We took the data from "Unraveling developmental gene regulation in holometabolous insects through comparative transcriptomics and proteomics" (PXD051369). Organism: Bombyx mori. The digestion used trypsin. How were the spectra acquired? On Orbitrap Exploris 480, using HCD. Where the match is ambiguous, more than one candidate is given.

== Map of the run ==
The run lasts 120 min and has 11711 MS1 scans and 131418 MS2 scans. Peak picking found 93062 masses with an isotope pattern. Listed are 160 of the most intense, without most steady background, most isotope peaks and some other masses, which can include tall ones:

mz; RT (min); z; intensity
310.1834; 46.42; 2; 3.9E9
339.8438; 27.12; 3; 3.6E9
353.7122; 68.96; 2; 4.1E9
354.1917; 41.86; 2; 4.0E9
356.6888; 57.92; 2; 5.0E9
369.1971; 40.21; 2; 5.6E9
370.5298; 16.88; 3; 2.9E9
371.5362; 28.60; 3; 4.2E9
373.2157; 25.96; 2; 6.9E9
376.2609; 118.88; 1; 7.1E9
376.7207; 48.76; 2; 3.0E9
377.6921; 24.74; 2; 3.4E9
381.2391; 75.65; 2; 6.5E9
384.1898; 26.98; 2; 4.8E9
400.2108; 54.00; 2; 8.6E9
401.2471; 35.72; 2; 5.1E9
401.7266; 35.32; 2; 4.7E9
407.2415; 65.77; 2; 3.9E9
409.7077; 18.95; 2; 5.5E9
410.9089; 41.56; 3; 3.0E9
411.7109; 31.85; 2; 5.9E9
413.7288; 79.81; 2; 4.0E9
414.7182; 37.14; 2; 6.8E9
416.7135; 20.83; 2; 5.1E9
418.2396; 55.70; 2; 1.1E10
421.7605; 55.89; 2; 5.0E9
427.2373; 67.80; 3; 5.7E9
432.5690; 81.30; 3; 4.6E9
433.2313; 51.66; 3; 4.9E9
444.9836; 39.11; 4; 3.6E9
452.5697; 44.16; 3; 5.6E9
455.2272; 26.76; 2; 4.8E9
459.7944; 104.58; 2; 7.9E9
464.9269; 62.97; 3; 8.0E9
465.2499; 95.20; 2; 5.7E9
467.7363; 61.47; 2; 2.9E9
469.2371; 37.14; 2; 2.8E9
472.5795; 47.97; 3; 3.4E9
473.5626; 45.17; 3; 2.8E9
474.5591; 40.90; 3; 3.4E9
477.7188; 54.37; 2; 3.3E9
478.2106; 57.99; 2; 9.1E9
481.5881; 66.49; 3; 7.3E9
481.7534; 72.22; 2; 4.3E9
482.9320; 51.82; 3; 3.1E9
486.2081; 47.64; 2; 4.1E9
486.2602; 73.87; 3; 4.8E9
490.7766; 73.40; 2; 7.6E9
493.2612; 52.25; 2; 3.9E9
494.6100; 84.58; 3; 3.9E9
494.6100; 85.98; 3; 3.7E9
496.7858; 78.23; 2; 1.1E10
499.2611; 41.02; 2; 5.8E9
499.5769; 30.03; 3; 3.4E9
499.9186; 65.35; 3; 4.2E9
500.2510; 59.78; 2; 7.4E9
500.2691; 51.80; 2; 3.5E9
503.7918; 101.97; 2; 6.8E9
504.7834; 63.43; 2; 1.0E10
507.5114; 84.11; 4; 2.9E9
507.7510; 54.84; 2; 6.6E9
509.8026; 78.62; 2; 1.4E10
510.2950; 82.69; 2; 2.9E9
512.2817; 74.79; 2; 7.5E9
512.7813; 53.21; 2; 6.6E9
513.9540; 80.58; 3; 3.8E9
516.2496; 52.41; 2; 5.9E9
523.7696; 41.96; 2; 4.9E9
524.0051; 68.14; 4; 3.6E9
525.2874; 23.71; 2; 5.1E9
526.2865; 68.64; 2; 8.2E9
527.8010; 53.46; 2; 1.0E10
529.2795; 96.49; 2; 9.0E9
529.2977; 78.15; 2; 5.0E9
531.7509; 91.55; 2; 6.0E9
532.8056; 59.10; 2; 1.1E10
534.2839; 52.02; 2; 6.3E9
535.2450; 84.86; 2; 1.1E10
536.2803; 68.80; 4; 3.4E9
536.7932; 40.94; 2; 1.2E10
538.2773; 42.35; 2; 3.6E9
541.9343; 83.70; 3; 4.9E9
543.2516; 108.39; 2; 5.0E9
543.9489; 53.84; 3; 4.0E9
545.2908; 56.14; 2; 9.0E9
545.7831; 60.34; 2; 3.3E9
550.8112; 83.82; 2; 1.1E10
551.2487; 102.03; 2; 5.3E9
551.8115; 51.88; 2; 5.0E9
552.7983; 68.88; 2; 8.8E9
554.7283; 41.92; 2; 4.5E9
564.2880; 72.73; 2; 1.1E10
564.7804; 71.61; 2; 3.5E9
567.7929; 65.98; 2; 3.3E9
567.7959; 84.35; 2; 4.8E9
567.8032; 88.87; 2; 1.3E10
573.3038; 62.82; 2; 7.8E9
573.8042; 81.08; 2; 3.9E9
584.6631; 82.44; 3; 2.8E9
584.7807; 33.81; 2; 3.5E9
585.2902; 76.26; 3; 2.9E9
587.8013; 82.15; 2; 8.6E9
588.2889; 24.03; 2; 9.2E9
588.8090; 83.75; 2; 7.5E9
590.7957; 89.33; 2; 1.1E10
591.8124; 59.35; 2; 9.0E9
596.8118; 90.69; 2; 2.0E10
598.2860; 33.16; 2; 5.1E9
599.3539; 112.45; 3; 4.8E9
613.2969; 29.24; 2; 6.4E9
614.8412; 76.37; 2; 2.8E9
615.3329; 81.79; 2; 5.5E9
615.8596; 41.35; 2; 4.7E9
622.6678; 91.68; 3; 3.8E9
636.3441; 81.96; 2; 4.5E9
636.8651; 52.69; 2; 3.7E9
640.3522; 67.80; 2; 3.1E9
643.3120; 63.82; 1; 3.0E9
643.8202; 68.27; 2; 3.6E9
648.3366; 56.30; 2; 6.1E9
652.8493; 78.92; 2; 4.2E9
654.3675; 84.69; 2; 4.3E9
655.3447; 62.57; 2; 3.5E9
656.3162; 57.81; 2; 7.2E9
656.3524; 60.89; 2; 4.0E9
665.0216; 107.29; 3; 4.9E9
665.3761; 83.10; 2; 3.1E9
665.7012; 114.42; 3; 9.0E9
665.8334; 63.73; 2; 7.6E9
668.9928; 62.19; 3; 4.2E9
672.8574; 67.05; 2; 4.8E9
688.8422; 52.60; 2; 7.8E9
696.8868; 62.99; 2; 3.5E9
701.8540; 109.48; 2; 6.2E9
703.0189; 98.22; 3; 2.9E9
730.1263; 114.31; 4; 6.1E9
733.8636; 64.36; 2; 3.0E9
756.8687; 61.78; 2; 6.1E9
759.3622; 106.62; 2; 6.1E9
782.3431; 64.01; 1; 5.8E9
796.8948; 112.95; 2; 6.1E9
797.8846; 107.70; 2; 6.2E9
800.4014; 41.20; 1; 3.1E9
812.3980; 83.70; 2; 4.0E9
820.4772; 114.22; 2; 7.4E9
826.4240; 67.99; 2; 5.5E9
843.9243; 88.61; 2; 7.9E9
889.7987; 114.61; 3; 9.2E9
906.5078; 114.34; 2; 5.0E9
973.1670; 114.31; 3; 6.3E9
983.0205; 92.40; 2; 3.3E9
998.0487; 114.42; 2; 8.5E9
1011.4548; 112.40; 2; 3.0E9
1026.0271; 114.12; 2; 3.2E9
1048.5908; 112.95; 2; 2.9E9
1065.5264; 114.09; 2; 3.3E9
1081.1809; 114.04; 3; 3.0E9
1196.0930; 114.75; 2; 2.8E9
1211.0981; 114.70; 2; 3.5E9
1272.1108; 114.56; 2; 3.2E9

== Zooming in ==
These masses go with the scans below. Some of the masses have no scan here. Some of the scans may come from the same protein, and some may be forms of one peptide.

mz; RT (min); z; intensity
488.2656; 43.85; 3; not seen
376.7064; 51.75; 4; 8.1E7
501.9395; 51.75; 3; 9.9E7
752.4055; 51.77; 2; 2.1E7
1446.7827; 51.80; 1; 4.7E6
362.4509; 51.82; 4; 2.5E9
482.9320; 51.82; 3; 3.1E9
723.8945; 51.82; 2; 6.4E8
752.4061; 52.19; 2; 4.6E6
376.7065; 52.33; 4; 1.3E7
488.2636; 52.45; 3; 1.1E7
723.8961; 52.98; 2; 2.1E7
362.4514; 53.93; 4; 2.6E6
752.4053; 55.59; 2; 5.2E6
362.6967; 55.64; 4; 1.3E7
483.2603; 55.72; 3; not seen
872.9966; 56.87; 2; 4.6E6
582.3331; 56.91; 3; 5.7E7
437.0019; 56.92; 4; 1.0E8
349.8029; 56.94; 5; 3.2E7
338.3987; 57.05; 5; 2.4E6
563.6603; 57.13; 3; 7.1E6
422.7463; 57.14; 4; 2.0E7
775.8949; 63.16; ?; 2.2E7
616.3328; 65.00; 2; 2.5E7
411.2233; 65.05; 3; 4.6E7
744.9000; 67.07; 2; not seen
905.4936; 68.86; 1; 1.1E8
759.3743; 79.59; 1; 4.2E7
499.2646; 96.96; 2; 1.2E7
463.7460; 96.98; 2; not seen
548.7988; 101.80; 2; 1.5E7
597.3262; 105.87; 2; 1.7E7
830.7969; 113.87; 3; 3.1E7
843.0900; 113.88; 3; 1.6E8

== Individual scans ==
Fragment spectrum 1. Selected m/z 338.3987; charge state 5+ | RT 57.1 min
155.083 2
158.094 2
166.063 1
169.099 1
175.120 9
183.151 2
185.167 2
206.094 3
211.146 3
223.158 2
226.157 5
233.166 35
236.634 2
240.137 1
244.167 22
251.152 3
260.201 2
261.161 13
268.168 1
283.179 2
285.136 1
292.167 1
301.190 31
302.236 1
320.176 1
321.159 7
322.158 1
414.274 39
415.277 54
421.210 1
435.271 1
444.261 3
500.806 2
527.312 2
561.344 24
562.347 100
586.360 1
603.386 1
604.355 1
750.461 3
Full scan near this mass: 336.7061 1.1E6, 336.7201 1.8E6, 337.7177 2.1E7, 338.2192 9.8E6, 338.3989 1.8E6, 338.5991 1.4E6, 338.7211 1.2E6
Leading candidate: YKEPAVIHFQSKLK
How sure: 90%
Protein: Vitellogenin (VG, Q27309)
Peak identities:
mz,ion
444.261,y7++
750.461,y6
260.201,y2
500.806,y8++
421.210,b3
292.167,b2
603.386,y5
586.360,y5-NH3

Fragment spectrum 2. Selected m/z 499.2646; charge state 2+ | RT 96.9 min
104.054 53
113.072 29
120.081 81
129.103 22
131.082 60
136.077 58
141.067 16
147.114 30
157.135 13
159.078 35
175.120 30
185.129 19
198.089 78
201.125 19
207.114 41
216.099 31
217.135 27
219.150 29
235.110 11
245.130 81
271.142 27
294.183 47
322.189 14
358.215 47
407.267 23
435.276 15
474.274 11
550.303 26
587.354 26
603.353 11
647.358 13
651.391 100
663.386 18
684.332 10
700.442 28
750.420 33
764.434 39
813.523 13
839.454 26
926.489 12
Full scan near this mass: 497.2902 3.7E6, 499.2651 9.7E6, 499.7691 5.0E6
Leading candidate: ASGMPFIFK
How sure: 99%
Protein: Vitellogenin (VG, Q27309)
Peak identities:
mz,ion
651.391,y5
245.130,internal PF
120.081,immonium F
198.089,b3-H2O
131.082,a2
104.054,immonium M
294.183,y2
358.215,internal PFI
159.078,b2
216.099,b3
147.114,y1
217.135,internal PF-CO
839.454,y7
407.267,y3
129.103,y1-H2O
141.067,b2-H2O
926.489,y8

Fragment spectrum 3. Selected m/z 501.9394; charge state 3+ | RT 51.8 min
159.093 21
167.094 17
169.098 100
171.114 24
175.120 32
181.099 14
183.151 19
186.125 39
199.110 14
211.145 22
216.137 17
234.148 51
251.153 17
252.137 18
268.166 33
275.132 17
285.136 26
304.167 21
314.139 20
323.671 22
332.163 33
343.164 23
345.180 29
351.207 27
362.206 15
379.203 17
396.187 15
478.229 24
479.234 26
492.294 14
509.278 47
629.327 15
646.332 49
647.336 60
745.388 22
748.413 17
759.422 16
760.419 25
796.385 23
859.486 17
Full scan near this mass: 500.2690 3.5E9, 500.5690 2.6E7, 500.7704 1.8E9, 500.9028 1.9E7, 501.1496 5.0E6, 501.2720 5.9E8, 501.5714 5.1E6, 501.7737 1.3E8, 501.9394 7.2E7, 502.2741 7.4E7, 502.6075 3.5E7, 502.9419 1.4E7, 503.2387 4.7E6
Leading candidate: YK(+57.02)EPAVIHFQSK
How sure: 65%
Next best: (+57.02)-YKEPAVIHFQSK (confidence 10%)
These differ only in where the modification sits.
Protein: Vitellogenin (VG, Q27309), if the peptide is right
Peak identities (best match):
mz,ion
234.148,y2
646.332,b5
509.278,y4
268.166,internal PAV
332.163,b2-NH3
345.180,y3-NH3
478.229,b3
745.388,b6
323.671,y5++
216.137,y2-H2O
759.422,y6
362.206,y3

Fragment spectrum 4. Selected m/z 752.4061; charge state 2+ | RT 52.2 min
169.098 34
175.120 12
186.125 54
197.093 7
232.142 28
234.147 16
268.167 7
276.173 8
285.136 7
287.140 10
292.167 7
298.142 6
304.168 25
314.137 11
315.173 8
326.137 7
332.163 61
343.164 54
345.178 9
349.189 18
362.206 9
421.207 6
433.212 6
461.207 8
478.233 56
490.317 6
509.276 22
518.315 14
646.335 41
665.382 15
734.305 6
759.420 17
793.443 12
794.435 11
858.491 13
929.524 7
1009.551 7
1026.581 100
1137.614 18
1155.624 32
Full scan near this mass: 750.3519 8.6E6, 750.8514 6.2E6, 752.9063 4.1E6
Leading candidate: YK(+57.02)EPAVIHFQSK
How sure: 45%
Next best: (+57.02)-YKEPAVIHFQSK (confidence 30%)
These differ only in where the modification sits.
Protein: Vitellogenin (VG, Q27309), if the peptide is right
Peak identities (best match):
mz,ion
1026.581,y9
332.163,b2-NH3
478.233,b3
646.335,y5
169.098,internal PA
1155.624,y10
509.276,y4
1137.614,y10-H2O
349.189,b2
759.420,y6
234.147,y2
665.382,internal PAVIHF
518.315,internal PAVIH
858.491,y7
362.206,y3
345.178,y3-NH3
461.207,b3-NH3
929.524,y8
268.167,internal PAV
1009.551,y9-NH3
285.136,internal HF
298.142,internal EPA

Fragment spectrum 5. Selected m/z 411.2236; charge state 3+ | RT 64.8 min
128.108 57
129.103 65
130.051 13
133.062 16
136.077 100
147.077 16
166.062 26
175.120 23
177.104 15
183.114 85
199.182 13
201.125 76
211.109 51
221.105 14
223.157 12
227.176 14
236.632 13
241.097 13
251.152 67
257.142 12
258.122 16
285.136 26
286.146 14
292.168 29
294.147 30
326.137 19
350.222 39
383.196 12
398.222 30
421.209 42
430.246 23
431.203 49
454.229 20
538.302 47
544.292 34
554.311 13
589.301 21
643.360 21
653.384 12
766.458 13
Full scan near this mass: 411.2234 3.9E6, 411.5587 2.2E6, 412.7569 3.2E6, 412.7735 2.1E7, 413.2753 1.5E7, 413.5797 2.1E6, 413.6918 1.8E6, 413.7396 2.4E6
Compared with scan 1, the neutral mass is about 456.31 Da lighter. Shared peaks include that scan's b2 and b3. Shifted by that mass: scan 1's y5 to 147.077 (y1 here), y6 to 294.147 (y2 here).
Leading candidate: YKEPAVIHFQ
How sure: 99%
Protein: Vitellogenin (VG, Q27309)
Peak identities:
mz,ion
136.077,immonium Y
211.109,b3++
431.203,y3
421.209,b3
350.222,internal VIH
544.292,y4
294.147,y2
398.222,internal IHF
292.168,b2
589.301,b5
643.360,y5
147.077,y1
286.146,b5-H2O++
130.051,y1-NH3

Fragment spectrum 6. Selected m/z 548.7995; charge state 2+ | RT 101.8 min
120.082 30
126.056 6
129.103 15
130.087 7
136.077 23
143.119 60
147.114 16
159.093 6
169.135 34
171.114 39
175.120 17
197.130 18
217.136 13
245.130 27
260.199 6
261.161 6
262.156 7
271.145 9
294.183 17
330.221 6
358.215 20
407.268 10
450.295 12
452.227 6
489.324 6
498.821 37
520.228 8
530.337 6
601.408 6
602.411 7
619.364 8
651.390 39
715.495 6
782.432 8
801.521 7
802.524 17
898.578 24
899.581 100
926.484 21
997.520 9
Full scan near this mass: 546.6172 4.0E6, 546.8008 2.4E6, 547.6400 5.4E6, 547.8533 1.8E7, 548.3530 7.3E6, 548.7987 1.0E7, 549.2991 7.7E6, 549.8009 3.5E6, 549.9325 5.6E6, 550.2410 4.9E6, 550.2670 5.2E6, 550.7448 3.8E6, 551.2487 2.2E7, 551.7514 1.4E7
Compared with scan 2, the neutral mass is about 99.07 Da heavier. Recurring here: scan 2's y1, y2, y3, y5 and y8.
Leading candidate: VASGMPFIFK
How sure: 99%
Protein: Vitellogenin (VG, Q27309)
Peak identities:
mz,ion
143.119,a2
171.114,b2
651.390,y5
120.082,immonium F
926.484,y8
358.215,internal PFI
294.183,y2
147.114,y1
129.103,y1-H2O
407.268,y3
997.520,y9
782.432,y6
130.087,y1-NH3

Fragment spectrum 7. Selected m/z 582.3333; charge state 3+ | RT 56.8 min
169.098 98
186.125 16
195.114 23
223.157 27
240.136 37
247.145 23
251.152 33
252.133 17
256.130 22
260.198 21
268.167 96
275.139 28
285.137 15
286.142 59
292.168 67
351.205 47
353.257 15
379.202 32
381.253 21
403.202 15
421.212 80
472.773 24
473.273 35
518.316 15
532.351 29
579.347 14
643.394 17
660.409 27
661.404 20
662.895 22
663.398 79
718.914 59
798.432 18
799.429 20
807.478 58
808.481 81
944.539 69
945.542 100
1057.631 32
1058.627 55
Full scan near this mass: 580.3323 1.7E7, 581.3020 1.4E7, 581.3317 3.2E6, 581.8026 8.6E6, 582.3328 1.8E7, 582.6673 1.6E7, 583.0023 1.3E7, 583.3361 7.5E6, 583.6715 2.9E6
Relative to scan 1, this peptide measures about 57.02 Da heavier. Recurring here: that scan's b2, b3 and y2. Shifted by that mass, divided by the ion's charge: scan 1's y5 to 660.409, y6 to 807.478, y7++ to 472.773.
Leading candidate: YKEPAVIHFQSK(+57.02)LK
How sure: 70%
Protein: Vitellogenin (VG, Q27309), if the peptide is right
Peak identities:
mz,ion
268.167,internal PAV
421.212,b3
944.539,y7
292.168,b2
807.478,y6
1057.631,y8
532.351,y4
275.139,b2-NH3
660.409,y5
472.773,y7++
662.895,y11++
260.198,y2
381.253,internal PAVI
403.202,b3-H2O
518.316,internal PAVIH

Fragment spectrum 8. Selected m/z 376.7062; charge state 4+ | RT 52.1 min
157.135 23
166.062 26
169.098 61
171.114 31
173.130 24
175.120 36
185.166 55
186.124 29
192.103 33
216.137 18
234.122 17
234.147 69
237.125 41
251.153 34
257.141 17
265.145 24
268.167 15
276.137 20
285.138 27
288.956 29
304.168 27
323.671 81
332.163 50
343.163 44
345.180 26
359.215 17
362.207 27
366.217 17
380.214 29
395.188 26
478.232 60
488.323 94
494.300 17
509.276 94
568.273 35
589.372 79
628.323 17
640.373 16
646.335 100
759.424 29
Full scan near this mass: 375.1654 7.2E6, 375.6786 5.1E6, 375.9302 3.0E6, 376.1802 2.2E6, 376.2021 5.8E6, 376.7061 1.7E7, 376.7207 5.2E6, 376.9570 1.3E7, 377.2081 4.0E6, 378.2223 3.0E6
Leading candidate: YK(+57.02)EPAVIHFQSK
How sure: 50%
Next best: (+57.02)-YKEPAVIHFQSK (confidence 25%)
These differ only in where the modification sits.
Protein: Vitellogenin (VG, Q27309), if the peptide is right
Peak identities (best match):
mz,ion
646.335,y5
509.276,y4
323.671,y5++
234.147,y2
478.232,b3
332.163,b2-NH3
759.424,y6
380.214,y6++
362.207,y3
345.180,y3-NH3
216.137,y2-H2O
628.323,y5-H2O
268.167,internal PAV

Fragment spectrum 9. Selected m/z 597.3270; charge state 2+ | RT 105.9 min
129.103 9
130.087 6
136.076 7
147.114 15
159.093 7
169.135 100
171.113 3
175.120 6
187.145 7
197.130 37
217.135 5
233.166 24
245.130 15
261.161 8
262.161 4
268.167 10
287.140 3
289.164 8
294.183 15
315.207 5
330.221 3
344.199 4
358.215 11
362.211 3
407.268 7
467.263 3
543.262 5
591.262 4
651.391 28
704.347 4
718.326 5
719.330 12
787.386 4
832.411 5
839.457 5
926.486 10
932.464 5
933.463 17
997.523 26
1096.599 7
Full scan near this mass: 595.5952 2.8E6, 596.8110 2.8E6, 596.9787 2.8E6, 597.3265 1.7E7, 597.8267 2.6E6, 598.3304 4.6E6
Against scan 6, this peptide measures about 97.06 Da heavier. Recurring here: scan 6's y1, y2, y3, y5, y8 and y9. Moved by the same mass: that scan's b2 to 268.167 (b3 here).
Leading candidate: PVASGMPFIFK
How sure: 99%
Protein: Vitellogenin (VG, Q27309)
Peak identities:
mz,ion
169.135,a2
197.130,b2
651.391,y5
997.523,y9
233.166,internal FI-CO
294.183,y2
147.114,y1
245.130,internal PF
358.215,internal PFI
926.486,y8
268.167,b3
129.103,y1-H2O
261.161,internal FI
407.268,y3
1096.599,y10
130.087,y1-NH3
543.262,b6
839.457,y7
217.135,internal PF-CO
787.386,b8
171.113,internal VA

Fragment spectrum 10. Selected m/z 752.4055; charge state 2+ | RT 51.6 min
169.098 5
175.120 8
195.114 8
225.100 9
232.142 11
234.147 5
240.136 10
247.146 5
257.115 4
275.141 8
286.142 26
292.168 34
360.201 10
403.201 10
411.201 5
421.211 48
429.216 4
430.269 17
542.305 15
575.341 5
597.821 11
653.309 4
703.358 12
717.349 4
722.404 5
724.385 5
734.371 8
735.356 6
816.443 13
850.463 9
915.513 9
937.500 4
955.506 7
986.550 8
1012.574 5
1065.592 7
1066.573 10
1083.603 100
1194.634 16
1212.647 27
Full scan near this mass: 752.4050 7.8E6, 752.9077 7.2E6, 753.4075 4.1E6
Relative to scan 5, the neutral mass is about 272.15 Da heavier. Recurring here: scan 5's b2 and b3. Shifted by that mass: scan 5's y3 to 703.358 (y5 here), y4 to 816.443 (y6 here), y5 to 915.513 (y7 here).
Leading candidate: YKEPAVIH(+57.02)FQSK
How sure: 70%
Protein: Vitellogenin (VG, Q27309), if the peptide is right
Peak identities:
mz,ion
1083.603,y9
421.211,b3
292.168,b2
1212.647,y10
1194.634,y10-H2O
542.305,y9++
816.443,y6
703.358,y5
597.821,y10-H2O++
403.201,b3-H2O
1066.573,y9-NH3
915.513,y7
986.550,y8
275.141,b2-NH3
1065.592,y9-H2O
722.404,internal PAVIH(+57.02)F
169.098,internal PA
234.147,y2

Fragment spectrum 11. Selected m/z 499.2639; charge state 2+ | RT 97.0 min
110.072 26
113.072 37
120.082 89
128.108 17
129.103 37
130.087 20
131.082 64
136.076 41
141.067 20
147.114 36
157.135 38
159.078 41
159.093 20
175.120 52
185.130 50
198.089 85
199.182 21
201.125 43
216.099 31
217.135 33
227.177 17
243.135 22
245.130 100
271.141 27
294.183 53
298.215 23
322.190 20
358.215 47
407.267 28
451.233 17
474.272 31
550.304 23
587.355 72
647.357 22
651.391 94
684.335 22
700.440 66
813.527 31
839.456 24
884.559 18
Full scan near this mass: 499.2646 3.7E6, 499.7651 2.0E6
Same precursor as scan 2 and at about the same time. Recurring here: scan 2's b2, b3, y1, y2, y3, y5 and y7.
Leading candidate: ASGMPFIFK
How sure: 99%
Protein: Vitellogenin (VG, Q27309)
Peak identities:
mz,ion
651.391,y5
120.082,immonium F
198.089,b3-H2O
131.082,a2
294.183,y2
358.215,internal PFI
159.078,b2
129.103,y1-H2O
147.114,y1
216.099,b3
407.267,y3
839.456,y7
130.087,y1-NH3
141.067,b2-H2O

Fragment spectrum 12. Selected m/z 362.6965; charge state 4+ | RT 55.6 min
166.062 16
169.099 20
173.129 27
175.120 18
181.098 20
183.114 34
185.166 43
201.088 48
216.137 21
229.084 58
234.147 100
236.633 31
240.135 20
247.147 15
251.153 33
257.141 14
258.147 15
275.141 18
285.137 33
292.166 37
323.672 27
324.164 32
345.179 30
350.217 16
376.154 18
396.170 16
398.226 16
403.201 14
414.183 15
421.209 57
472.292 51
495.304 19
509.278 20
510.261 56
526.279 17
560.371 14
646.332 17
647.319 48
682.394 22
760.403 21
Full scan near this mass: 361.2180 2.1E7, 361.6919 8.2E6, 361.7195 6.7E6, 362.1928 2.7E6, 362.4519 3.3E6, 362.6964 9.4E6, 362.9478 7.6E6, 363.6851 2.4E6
Against scan 5, the neutral mass is about 216.11 Da heavier. The peaks in common include that scan's b2 and b3. Moved by the same mass: scan 5's y2 to 510.261 (y4 here), y3 to 647.319 (y5 here), y4 to 760.403 (y6 here).
Leading candidate: YKEPAVIHFQ(+0.98)SK
How sure: 95%
Protein: Vitellogenin (VG, Q27309)
Peak identities:
mz,ion
234.147,y2
421.209,b3
510.261,y4
647.319,y5
292.166,b2
324.164,y5++
345.179,y3-H2O
216.137,y2-H2O
760.403,y6
275.141,b2-NH3
414.183,internal HFQ(+0.98)
403.201,b3-H2O

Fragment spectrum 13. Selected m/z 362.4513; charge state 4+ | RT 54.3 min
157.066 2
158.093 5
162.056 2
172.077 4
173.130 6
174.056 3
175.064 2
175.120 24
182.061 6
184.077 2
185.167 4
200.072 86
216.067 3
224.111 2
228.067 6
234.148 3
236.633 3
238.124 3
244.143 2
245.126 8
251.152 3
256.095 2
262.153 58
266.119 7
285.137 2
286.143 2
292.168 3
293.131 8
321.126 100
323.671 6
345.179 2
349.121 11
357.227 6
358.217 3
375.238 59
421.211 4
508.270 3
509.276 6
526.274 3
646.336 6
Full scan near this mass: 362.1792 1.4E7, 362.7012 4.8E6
Against scan 12, this peptide measures about 0.98 Da lighter. Recurring here: scan 12's b2, b3 and y2. Shifted by that mass, divided by the ion's charge: that scan's y4 to 509.276, y5 to 646.336, y5++ to 323.671.
Leading candidate: YKEPAVIHFQSK
How sure: 90%
Protein: Vitellogenin (VG, Q27309)
Peak identities:
mz,ion
646.336,y5
509.276,y4
323.671,y5++
421.211,b3
234.148,y2
292.168,b2
345.179,y3-NH3

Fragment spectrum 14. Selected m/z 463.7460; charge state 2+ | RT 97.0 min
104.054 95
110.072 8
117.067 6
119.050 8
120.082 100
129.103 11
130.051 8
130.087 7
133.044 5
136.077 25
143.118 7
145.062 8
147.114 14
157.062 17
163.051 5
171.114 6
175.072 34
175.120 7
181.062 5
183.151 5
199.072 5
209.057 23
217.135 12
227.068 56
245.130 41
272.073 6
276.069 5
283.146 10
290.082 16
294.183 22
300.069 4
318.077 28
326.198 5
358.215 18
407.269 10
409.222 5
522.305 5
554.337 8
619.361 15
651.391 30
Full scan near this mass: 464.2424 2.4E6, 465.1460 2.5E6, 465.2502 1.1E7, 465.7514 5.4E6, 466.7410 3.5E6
Relative to scan 11, the neutral mass is about 71.04 Da lighter. The peaks in common include scan 11's y1, y2, y3 and y5. Moved by the same mass: that scan's b3 to 145.062 (b2 here).
Leading candidate: SGMPFIFK
How sure: 99%
Protein: Vitellogenin (VG, Q27309)
Peak identities:
mz,ion
120.082,immonium F
104.054,immonium M
245.130,internal PF
651.391,y5
294.183,y2
358.215,internal PFI
147.114,y1
217.135,internal PF-CO
129.103,y1-H2O
407.269,y3
145.062,b2
554.337,y4
130.087,y1-NH3
117.067,a2
326.198,y5++

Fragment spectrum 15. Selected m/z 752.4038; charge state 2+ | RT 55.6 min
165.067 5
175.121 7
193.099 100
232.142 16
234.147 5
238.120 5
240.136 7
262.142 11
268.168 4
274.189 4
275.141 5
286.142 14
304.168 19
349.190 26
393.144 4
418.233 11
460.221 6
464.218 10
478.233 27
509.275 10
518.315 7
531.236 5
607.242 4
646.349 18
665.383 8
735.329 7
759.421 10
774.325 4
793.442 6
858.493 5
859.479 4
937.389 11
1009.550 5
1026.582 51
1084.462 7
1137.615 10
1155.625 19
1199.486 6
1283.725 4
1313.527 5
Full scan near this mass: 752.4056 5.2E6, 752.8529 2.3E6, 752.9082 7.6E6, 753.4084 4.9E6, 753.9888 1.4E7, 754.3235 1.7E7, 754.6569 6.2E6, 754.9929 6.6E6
Against scan 13, the neutral mass is about 57.02 Da heavier. Shared peaks include that scan's y2 and y4. Shifted by that mass: that scan's b2 to 349.190, b3 to 478.233.
Leading candidate: YK(+57.02)EPAVIHFQSK
How sure: 50%
Next best: (+57.02)-YKEPAVIHFQSK (confidence 35%)
These differ only in where the modification sits.
Protein: Vitellogenin (VG, Q27309)
Peak identities (best match):
mz,ion
1026.582,y9
478.233,b3
349.190,b2
1155.625,y10
759.421,y6
1137.615,y10-H2O
509.275,y4
665.383,internal PAVIHF
518.315,internal PAVIH
460.221,b3-H2O
234.147,y2
858.493,y7
1009.550,y9-NH3
268.168,internal PAV

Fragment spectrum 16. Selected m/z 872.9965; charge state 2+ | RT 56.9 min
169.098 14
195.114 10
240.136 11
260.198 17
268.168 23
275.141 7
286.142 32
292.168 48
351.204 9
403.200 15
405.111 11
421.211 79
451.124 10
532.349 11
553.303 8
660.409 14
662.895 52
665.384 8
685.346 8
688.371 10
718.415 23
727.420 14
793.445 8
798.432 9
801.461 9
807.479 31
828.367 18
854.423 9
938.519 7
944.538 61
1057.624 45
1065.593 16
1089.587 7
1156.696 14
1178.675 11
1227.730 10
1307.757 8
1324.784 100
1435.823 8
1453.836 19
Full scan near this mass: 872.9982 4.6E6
Relative to scan 1, this peptide measures about 57.02 Da heavier. Recurring here: scan 1's b2, b3 and y2. Moved by the same mass: scan 1's y5 to 660.409, y6 to 807.479.
Leading candidate: YKEPAVIHFQSK(+57.02)LK
How sure: 75%
Protein: Vitellogenin (VG, Q27309), if the peptide is right
Peak identities:
mz,ion
1324.784,y11
421.211,b3
944.538,y7
662.895,y11++
292.168,b2
1057.624,y8
807.479,y6
718.415,y12-H2O++
268.168,internal PAV
1453.836,y12
260.198,y2
403.200,b3-H2O
169.098,internal PA
1156.696,y9
660.409,y5
727.420,y12++
532.349,y4
688.371,b6
1227.730,y10
801.461,b7
665.384,internal PAVIHF
1307.757,y11-NH3
1435.823,y12-H2O
275.141,b2-NH3
938.519,b8

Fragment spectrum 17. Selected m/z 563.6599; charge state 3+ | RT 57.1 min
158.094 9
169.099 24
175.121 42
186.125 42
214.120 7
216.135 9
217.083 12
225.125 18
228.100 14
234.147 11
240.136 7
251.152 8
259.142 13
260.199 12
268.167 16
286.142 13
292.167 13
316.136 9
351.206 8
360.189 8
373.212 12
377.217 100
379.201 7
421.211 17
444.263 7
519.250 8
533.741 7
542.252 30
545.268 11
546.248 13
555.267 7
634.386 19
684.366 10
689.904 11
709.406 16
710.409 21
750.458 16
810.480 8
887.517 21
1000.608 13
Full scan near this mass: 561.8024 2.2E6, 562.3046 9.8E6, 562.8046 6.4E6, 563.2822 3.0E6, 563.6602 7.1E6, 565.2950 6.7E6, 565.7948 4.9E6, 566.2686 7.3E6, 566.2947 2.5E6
Leading candidate: YKEPAVIHFQSKLK isolated at M+1
How sure: 90%
Protein: Vitellogenin (VG, Q27309)
Peak identities:
mz,ion
887.517,y7
634.386,y11++
421.211,b3
750.458,y6
268.167,internal PAV
292.167,b2
1000.608,y8
260.199,y2
689.904,y12-H2O++
444.263,y7++

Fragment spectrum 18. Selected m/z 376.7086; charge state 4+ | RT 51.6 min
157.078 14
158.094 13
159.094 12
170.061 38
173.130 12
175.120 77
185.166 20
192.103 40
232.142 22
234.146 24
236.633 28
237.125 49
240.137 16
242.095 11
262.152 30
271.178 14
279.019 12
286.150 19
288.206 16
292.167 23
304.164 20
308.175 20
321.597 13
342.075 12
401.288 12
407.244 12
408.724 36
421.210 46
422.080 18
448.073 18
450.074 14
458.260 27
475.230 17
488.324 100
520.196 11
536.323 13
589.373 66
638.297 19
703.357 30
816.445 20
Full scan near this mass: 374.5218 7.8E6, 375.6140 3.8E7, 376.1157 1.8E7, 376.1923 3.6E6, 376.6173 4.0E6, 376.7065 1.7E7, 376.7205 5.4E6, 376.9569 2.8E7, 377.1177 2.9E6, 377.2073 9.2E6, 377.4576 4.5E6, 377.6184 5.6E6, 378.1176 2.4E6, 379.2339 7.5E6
Leading candidate: YKEPAVIH(+57.02)FQSK
How sure: 40%
Protein: Vitellogenin (VG, Q27309), if the peptide is right
Peak identities:
mz,ion
421.210,b3
408.724,y6++
703.357,y5
458.260,y7++
234.146,y2
292.167,b2
816.445,y6
286.150,b5-H2O++
407.244,internal VIH(+57.02)

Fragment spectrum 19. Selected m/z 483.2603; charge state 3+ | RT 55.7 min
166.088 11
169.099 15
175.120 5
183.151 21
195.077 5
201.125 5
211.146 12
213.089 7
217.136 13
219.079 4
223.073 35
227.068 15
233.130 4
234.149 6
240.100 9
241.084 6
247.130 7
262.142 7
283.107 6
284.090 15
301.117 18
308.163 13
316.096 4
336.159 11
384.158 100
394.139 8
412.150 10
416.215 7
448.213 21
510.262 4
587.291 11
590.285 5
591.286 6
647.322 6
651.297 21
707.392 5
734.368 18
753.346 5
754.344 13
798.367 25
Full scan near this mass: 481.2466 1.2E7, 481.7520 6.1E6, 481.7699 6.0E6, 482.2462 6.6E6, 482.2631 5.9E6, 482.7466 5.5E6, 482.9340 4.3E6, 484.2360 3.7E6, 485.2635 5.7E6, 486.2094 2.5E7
Leading candidate: YKEPAVIHFQ(+0.98)SK
How sure: 40%
Protein: Vitellogenin (VG, Q27309), if the peptide is right
Peak identities:
mz,ion
234.149,y2
647.322,y5
510.262,y4

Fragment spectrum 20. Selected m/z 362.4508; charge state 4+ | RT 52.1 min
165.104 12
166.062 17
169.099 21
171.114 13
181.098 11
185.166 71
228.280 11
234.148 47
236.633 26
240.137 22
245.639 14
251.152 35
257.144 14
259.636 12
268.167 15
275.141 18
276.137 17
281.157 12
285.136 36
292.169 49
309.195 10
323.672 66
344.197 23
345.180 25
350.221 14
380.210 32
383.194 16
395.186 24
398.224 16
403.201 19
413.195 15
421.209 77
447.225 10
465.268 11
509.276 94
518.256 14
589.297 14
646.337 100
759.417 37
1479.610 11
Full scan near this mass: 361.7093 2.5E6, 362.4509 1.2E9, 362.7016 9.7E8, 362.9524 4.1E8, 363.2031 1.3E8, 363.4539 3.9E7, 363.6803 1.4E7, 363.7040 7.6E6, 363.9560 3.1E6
The same precursor as scan 13, but 2 min earlier. The peaks in common include scan 13's b2, b3, y2, y4, y5 and y5++.
Leading candidate: YKEPAVIHFQSK
How sure: 99%
Protein: Vitellogenin (VG, Q27309)
Peak identities:
mz,ion
646.337,y5
509.276,y4
421.209,b3
323.672,y5++
292.169,b2
234.148,y2
759.417,y6
285.136,internal HF
251.152,internal IH
380.210,y6++
345.180,y3-NH3
344.197,y3-H2O
169.099,internal PA
403.201,b3-H2O
275.141,b2-NH3
276.137,internal FQ
398.224,internal IHF
268.167,internal PAV
413.195,internal HFQ
589.297,b5
518.256,b4
257.144,internal HF-CO
350.221,internal VIH
171.114,internal AV
259.636,b4++
465.268,y8++

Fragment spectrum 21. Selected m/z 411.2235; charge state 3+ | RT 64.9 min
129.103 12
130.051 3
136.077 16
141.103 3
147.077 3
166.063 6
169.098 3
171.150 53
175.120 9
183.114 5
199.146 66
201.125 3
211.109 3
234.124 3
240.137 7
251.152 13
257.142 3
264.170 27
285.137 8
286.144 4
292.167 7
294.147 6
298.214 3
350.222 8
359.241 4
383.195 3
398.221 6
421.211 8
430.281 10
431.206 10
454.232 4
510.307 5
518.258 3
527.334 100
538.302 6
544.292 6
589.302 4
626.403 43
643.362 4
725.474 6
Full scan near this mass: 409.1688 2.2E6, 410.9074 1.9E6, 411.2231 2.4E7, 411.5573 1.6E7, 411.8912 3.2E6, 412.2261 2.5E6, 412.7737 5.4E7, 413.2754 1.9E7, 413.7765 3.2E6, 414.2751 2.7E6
Same precursor as scan 5 and at about the same time. Shared peaks include that scan's b3, b3++, b5, y1, y2, y3, y4 and y5.
Leading candidate: YKEPAVIHFQ
How sure: 99%
Protein: Vitellogenin (VG, Q27309)
Peak identities:
mz,ion
264.170,a2
136.077,immonium Y
431.206,y3
421.211,b3
350.222,internal VIH
292.167,b2
398.221,internal IHF
544.292,y4
294.147,y2
643.362,y5
589.302,b5
147.077,y1
211.109,b3++
130.051,y1-NH3

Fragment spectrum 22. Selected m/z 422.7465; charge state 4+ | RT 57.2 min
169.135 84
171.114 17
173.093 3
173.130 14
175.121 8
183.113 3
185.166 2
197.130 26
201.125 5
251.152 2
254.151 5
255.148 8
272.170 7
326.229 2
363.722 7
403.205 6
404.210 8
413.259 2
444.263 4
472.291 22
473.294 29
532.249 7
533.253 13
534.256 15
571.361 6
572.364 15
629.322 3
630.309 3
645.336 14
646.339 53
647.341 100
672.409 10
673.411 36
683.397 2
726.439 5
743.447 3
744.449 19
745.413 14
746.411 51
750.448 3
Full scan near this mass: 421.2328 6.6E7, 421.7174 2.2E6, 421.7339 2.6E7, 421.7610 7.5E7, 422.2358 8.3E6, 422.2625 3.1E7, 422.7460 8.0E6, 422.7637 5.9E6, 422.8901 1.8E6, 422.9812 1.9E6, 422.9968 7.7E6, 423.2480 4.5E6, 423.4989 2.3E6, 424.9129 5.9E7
Leading candidate: YKEPAVIHFQSKLK
How sure: 60%
Protein: Vitellogenin (VG, Q27309), if the peptide is right
Peak identities:
mz,ion
403.205,b3-H2O
444.263,y7++
750.448,y6

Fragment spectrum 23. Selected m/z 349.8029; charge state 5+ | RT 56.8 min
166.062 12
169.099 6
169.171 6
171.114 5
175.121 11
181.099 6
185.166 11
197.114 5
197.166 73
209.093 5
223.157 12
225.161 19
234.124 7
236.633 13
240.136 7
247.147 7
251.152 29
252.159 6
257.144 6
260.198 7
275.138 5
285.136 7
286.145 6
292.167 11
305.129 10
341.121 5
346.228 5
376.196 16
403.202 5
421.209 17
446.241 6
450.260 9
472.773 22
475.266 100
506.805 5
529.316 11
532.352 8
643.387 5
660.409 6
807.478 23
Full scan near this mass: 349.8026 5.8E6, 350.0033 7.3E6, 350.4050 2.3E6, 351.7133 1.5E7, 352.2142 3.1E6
Relative to scan 1, the neutral mass is about 57.02 Da heavier. Shared peaks include that scan's b2, b3 and y2. Moved by the same mass, divided by the ion's charge: that scan's y5 to 660.409, y6 to 807.478, y7++ to 472.773, y8++ to 529.316.
Leading candidate: YKEPAVIHFQSK(+57.02)LK
How sure: 85%
Protein: Vitellogenin (VG, Q27309)
Peak identities:
mz,ion
807.478,y6
472.773,y7++
421.209,b3
223.157,y3++
529.316,y8++
292.167,b2
532.352,y4
260.198,y2
286.145,b5-H2O++
660.409,y5
643.387,y5-NH3
275.138,b2-NH3
403.202,b3-H2O

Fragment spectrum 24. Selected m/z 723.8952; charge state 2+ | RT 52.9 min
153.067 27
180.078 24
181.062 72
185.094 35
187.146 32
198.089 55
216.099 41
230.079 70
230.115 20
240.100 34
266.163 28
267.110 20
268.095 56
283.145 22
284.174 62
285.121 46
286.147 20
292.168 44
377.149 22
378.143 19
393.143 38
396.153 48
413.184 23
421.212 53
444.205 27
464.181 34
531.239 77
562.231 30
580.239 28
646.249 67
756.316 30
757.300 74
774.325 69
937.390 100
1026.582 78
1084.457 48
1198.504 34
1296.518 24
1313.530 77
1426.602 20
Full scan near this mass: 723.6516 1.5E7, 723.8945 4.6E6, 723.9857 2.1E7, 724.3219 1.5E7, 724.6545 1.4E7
Leading candidate: YKEPAVIHFQSK
How sure: 60%
Protein: Vitellogenin (VG, Q27309), if the peptide is right
Peak identities:
mz,ion
1026.582,y9
421.212,b3
292.168,b2

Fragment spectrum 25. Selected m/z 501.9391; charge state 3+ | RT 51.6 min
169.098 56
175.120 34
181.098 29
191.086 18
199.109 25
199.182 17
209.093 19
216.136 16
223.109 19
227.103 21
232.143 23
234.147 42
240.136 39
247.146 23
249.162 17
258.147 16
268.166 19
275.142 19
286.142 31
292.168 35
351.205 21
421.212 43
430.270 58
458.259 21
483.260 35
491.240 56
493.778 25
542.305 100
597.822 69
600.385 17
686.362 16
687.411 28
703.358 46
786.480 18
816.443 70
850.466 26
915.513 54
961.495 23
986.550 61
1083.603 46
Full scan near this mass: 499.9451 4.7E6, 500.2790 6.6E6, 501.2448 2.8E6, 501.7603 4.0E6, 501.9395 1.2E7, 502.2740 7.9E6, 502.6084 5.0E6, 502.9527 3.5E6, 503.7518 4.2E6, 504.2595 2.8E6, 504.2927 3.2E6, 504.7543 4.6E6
Relative to scan 13, this peptide measures about 57.02 Da heavier. The peaks in common include scan 13's b2, b3 and y2. Moved by the same mass: scan 13's y5 to 703.358.
Leading candidate: YKEPAVIH(+57.02)FQSK
How sure: 70%
Protein: Vitellogenin (VG, Q27309), if the peptide is right
Peak identities:
mz,ion
542.305,y9++
816.443,y6
597.822,y10-H2O++
986.550,y8
169.098,internal PA
915.513,y7
1083.603,y9
703.358,y5
421.212,b3
234.147,y2
240.136,internal KE-H2O
292.168,b2
199.109,internal EP-CO
493.778,y8++
227.103,internal EP
458.259,y7++
209.093,internal EP-H2O
268.166,internal PAV
275.142,b2-NH3
258.147,internal KE
216.136,y2-H2O

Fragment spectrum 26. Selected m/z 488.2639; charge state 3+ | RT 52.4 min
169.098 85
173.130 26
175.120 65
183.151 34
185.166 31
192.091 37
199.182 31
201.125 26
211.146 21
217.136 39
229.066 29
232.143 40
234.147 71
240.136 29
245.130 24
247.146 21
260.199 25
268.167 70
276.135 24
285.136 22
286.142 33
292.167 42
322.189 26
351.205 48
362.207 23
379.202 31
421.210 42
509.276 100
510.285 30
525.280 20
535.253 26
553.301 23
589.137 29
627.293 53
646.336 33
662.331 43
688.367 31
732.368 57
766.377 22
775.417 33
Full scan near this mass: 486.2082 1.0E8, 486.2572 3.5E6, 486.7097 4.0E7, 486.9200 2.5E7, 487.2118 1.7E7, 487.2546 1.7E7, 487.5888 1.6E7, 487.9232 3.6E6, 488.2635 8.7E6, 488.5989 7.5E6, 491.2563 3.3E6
Against scan 13, the neutral mass is about 15.99 Da heavier. Recurring here: scan 13's b2, b3, y2 and y4. Shifted by that mass: scan 13's y5 to 662.331.
Leading candidate: YKEPAVIH(+15.99)FQSK
How sure: 75%
Protein: Vitellogenin (VG, Q27309), if the peptide is right
Peak identities:
mz,ion
509.276,y4
234.147,y2
268.167,internal PAV
662.331,y5
421.210,b3
292.167,b2
775.417,y6
379.202,y6-H2O++
688.367,b6
362.207,y3

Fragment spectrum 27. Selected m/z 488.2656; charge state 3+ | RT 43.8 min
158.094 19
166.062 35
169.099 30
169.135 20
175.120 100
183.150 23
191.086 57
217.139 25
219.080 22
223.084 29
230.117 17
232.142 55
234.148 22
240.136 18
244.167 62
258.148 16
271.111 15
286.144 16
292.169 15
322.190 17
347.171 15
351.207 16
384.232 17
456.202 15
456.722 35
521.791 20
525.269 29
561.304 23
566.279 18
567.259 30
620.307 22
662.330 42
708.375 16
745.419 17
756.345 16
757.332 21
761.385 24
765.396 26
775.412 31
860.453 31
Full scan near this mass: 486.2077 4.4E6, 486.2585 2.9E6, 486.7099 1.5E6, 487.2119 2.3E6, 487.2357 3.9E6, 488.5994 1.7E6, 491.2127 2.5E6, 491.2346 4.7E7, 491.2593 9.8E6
Leading candidate: none found

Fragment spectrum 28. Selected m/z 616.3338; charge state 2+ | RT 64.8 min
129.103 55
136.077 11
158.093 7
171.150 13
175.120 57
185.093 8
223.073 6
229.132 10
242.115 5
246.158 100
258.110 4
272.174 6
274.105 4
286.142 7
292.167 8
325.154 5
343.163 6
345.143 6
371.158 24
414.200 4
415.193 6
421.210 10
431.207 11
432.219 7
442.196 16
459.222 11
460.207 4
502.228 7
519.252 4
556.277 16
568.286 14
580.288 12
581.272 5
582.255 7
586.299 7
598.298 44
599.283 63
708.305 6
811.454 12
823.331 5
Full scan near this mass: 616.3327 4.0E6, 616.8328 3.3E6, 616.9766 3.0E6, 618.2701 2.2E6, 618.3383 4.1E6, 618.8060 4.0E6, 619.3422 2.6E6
Leading candidate: not identified

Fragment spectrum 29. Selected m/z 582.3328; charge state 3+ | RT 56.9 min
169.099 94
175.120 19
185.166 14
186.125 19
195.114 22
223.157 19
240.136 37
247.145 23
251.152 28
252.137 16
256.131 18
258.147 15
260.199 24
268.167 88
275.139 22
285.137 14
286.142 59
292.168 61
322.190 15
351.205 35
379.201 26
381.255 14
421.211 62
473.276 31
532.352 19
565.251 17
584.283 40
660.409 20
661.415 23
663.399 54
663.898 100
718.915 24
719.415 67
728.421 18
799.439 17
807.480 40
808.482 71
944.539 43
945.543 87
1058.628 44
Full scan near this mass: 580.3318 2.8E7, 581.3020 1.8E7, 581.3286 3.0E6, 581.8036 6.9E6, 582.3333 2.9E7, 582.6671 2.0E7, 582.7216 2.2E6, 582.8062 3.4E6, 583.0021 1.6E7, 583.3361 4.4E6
Same neutral mass as scan 23, at another charge and at about the same time. Shared peaks include that scan's b2, b3, y2, y4, y5 and y6.
Leading candidate: YKEPAVIHFQSK(+57.02)LK
How sure: 70%
Protein: Vitellogenin (VG, Q27309), if the peptide is right
Peak identities:
mz,ion
268.167,internal PAV
421.211,b3
292.168,b2
944.539,y7
807.480,y6
260.199,y2
275.139,b2-NH3
660.409,y5
532.352,y4
381.255,internal PAVI

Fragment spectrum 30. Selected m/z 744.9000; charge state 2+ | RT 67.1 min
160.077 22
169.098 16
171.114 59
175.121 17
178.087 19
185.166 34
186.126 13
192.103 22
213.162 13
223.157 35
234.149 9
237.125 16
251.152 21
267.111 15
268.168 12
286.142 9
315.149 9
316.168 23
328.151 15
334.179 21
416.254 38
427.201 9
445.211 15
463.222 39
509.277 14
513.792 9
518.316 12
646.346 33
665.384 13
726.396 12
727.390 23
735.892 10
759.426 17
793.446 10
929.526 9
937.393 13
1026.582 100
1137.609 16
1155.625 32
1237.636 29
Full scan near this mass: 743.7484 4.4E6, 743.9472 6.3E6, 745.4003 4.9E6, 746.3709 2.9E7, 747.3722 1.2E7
Against scan 13, the neutral mass is about 42.01 Da heavier. The peaks in common include scan 13's y2 and y4. Shifted by that mass: scan 13's b2 to 334.179, b3 to 463.222.
Leading candidate: (+42.01)-YKEPAVIHFQSK
How sure: 70%
Next best: YK(+42.01)EPAVIHFQSK (confidence 15%)
These differ only in where the modification sits.
Protein: Vitellogenin (VG, Q27309)
Peak identities (best match):
mz,ion
1026.582,y9
171.114,internal AV
463.222,b3
223.157,internal IH-CO
185.166,internal VI-CO
1155.625,y10
1237.636,b10-H2O
316.168,b2-H2O
334.179,b2
251.152,internal IH
178.087,a1
759.426,y6
1137.609,y10-H2O
169.098,internal PA
445.211,b3-H2O
509.277,y4
213.162,internal VI
665.384,internal PAVIHF
268.168,internal PAV
518.316,internal PAVIH
735.892,precursor-H2O++
929.526,y8
513.792,y9++
234.149,y2

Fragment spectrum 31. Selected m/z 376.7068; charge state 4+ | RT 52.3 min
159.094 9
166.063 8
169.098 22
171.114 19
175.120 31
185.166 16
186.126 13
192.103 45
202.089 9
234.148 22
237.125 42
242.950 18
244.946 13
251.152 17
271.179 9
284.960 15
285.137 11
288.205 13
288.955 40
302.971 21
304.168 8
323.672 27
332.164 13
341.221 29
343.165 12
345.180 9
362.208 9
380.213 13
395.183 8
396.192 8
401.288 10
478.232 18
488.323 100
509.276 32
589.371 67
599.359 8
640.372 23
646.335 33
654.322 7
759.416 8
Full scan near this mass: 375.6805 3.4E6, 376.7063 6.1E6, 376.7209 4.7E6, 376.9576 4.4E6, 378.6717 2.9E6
Leading candidate: YK(+57.02)EPAVIHFQSK
How sure: 50%
Next best: (+57.02)-YKEPAVIHFQSK (confidence 25%)
These differ only in where the modification sits.
Protein: Vitellogenin (VG, Q27309), if the peptide is right
Peak identities (best match):
mz,ion
646.335,y5
509.276,y4
323.672,y5++
234.148,y2
478.232,b3
332.164,b2-NH3
380.213,y6++
345.180,y3-NH3
362.208,y3
759.416,y6

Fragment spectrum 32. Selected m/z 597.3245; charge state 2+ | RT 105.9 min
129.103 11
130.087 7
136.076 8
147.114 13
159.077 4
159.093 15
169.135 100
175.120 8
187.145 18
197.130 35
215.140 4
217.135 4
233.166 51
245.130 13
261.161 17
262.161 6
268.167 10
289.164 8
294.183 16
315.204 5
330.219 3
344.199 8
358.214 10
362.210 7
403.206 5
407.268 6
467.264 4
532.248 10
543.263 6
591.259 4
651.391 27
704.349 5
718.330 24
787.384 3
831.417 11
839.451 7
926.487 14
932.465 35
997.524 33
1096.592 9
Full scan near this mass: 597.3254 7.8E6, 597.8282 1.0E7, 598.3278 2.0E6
The same precursor as scan 9 and at about the same time. The peaks in common include that scan's y1, y2, y3, y5, y7, y8, y9 and y10.
Leading candidate: PVASGMPFIFK
How sure: 99%
Protein: Vitellogenin (VG, Q27309)
Peak identities:
mz,ion
169.135,a2
233.166,internal FI-CO
197.130,b2
997.524,y9
651.391,y5
261.161,internal FI
294.183,y2
926.487,y8
147.114,y1
245.130,internal PF
129.103,y1-H2O
358.214,internal PFI
268.167,b3
1096.592,y10
130.087,y1-NH3
839.451,y7
407.268,y3
543.263,b6
217.135,internal PF-CO
159.077,internal AS
787.384,b8

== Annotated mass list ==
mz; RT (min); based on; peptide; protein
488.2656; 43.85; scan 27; unknown; -
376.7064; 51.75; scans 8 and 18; YK(+57.02)EPAVIHFQSK (only a guess); VG, if the peptide is right
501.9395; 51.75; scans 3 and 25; YKEPAVIH(+57.02)FQSK (uncertain); VG, if the peptide is right
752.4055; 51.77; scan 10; YKEPAVIH(+57.02)FQSK (uncertain); VG, if the peptide is right
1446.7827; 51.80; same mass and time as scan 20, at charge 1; YKEPAVIHFQSK; VG
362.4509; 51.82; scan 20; YKEPAVIHFQSK; VG
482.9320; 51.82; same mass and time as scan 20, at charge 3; YKEPAVIHFQSK; VG
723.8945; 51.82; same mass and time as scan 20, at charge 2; YKEPAVIHFQSK; VG
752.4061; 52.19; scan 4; YK(+57.02)EPAVIHFQSK (only a guess); VG, if the peptide is right
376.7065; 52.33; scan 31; YK(+57.02)EPAVIHFQSK (only a guess); VG, if the peptide is right
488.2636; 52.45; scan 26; YKEPAVIH(+15.99)FQSK (uncertain); VG, if the peptide is right
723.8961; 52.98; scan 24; YKEPAVIHFQSK (uncertain); VG, if the peptide is right
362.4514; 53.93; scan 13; YKEPAVIHFQSK; VG
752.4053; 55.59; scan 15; YK(+57.02)EPAVIHFQSK (site uncertain); VG
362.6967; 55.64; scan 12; YKEPAVIHFQ(+0.98)SK; VG
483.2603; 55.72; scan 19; YKEPAVIHFQ(+0.98)SK (only a guess); VG, if the peptide is right
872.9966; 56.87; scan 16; YKEPAVIHFQSK(+57.02)LK (uncertain); VG, if the peptide is right
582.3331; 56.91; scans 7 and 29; YKEPAVIHFQSK(+57.02)LK (uncertain); VG, if the peptide is right
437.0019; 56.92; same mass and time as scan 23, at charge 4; YKEPAVIHFQSK(+57.02)LK; VG
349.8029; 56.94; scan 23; YKEPAVIHFQSK(+57.02)LK; VG
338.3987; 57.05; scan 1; YKEPAVIHFQSKLK; VG
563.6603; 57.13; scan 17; YKEPAVIHFQSKLK isolated at M+1; VG
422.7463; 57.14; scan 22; YKEPAVIHFQSKLK (uncertain); VG, if the peptide is right
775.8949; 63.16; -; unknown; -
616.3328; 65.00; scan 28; unknown; -
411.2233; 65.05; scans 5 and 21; YKEPAVIHFQ; VG
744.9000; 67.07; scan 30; (+42.01)-YKEPAVIHFQSK (site uncertain); VG
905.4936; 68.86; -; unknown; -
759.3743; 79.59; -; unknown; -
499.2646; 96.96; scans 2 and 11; ASGMPFIFK; VG
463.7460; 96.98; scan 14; SGMPFIFK; VG
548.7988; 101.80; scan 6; VASGMPFIFK; VG
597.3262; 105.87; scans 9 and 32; PVASGMPFIFK; VG
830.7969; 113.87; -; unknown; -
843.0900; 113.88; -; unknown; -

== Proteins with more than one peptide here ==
- Scans 1, 2, 5, 6, 9, 11, 12, 13, 14, 15, 17, 20, 21, 23, 30 and 32: 7 peptides of Vitellogenin (VG, Q27309). These scans cover residues 936-960 of its 1782 residues. Scans 3, 4, 7, 8, 10, 16, 18, 19, 22, 24, 25, 26, 29 and 31 may belong here too.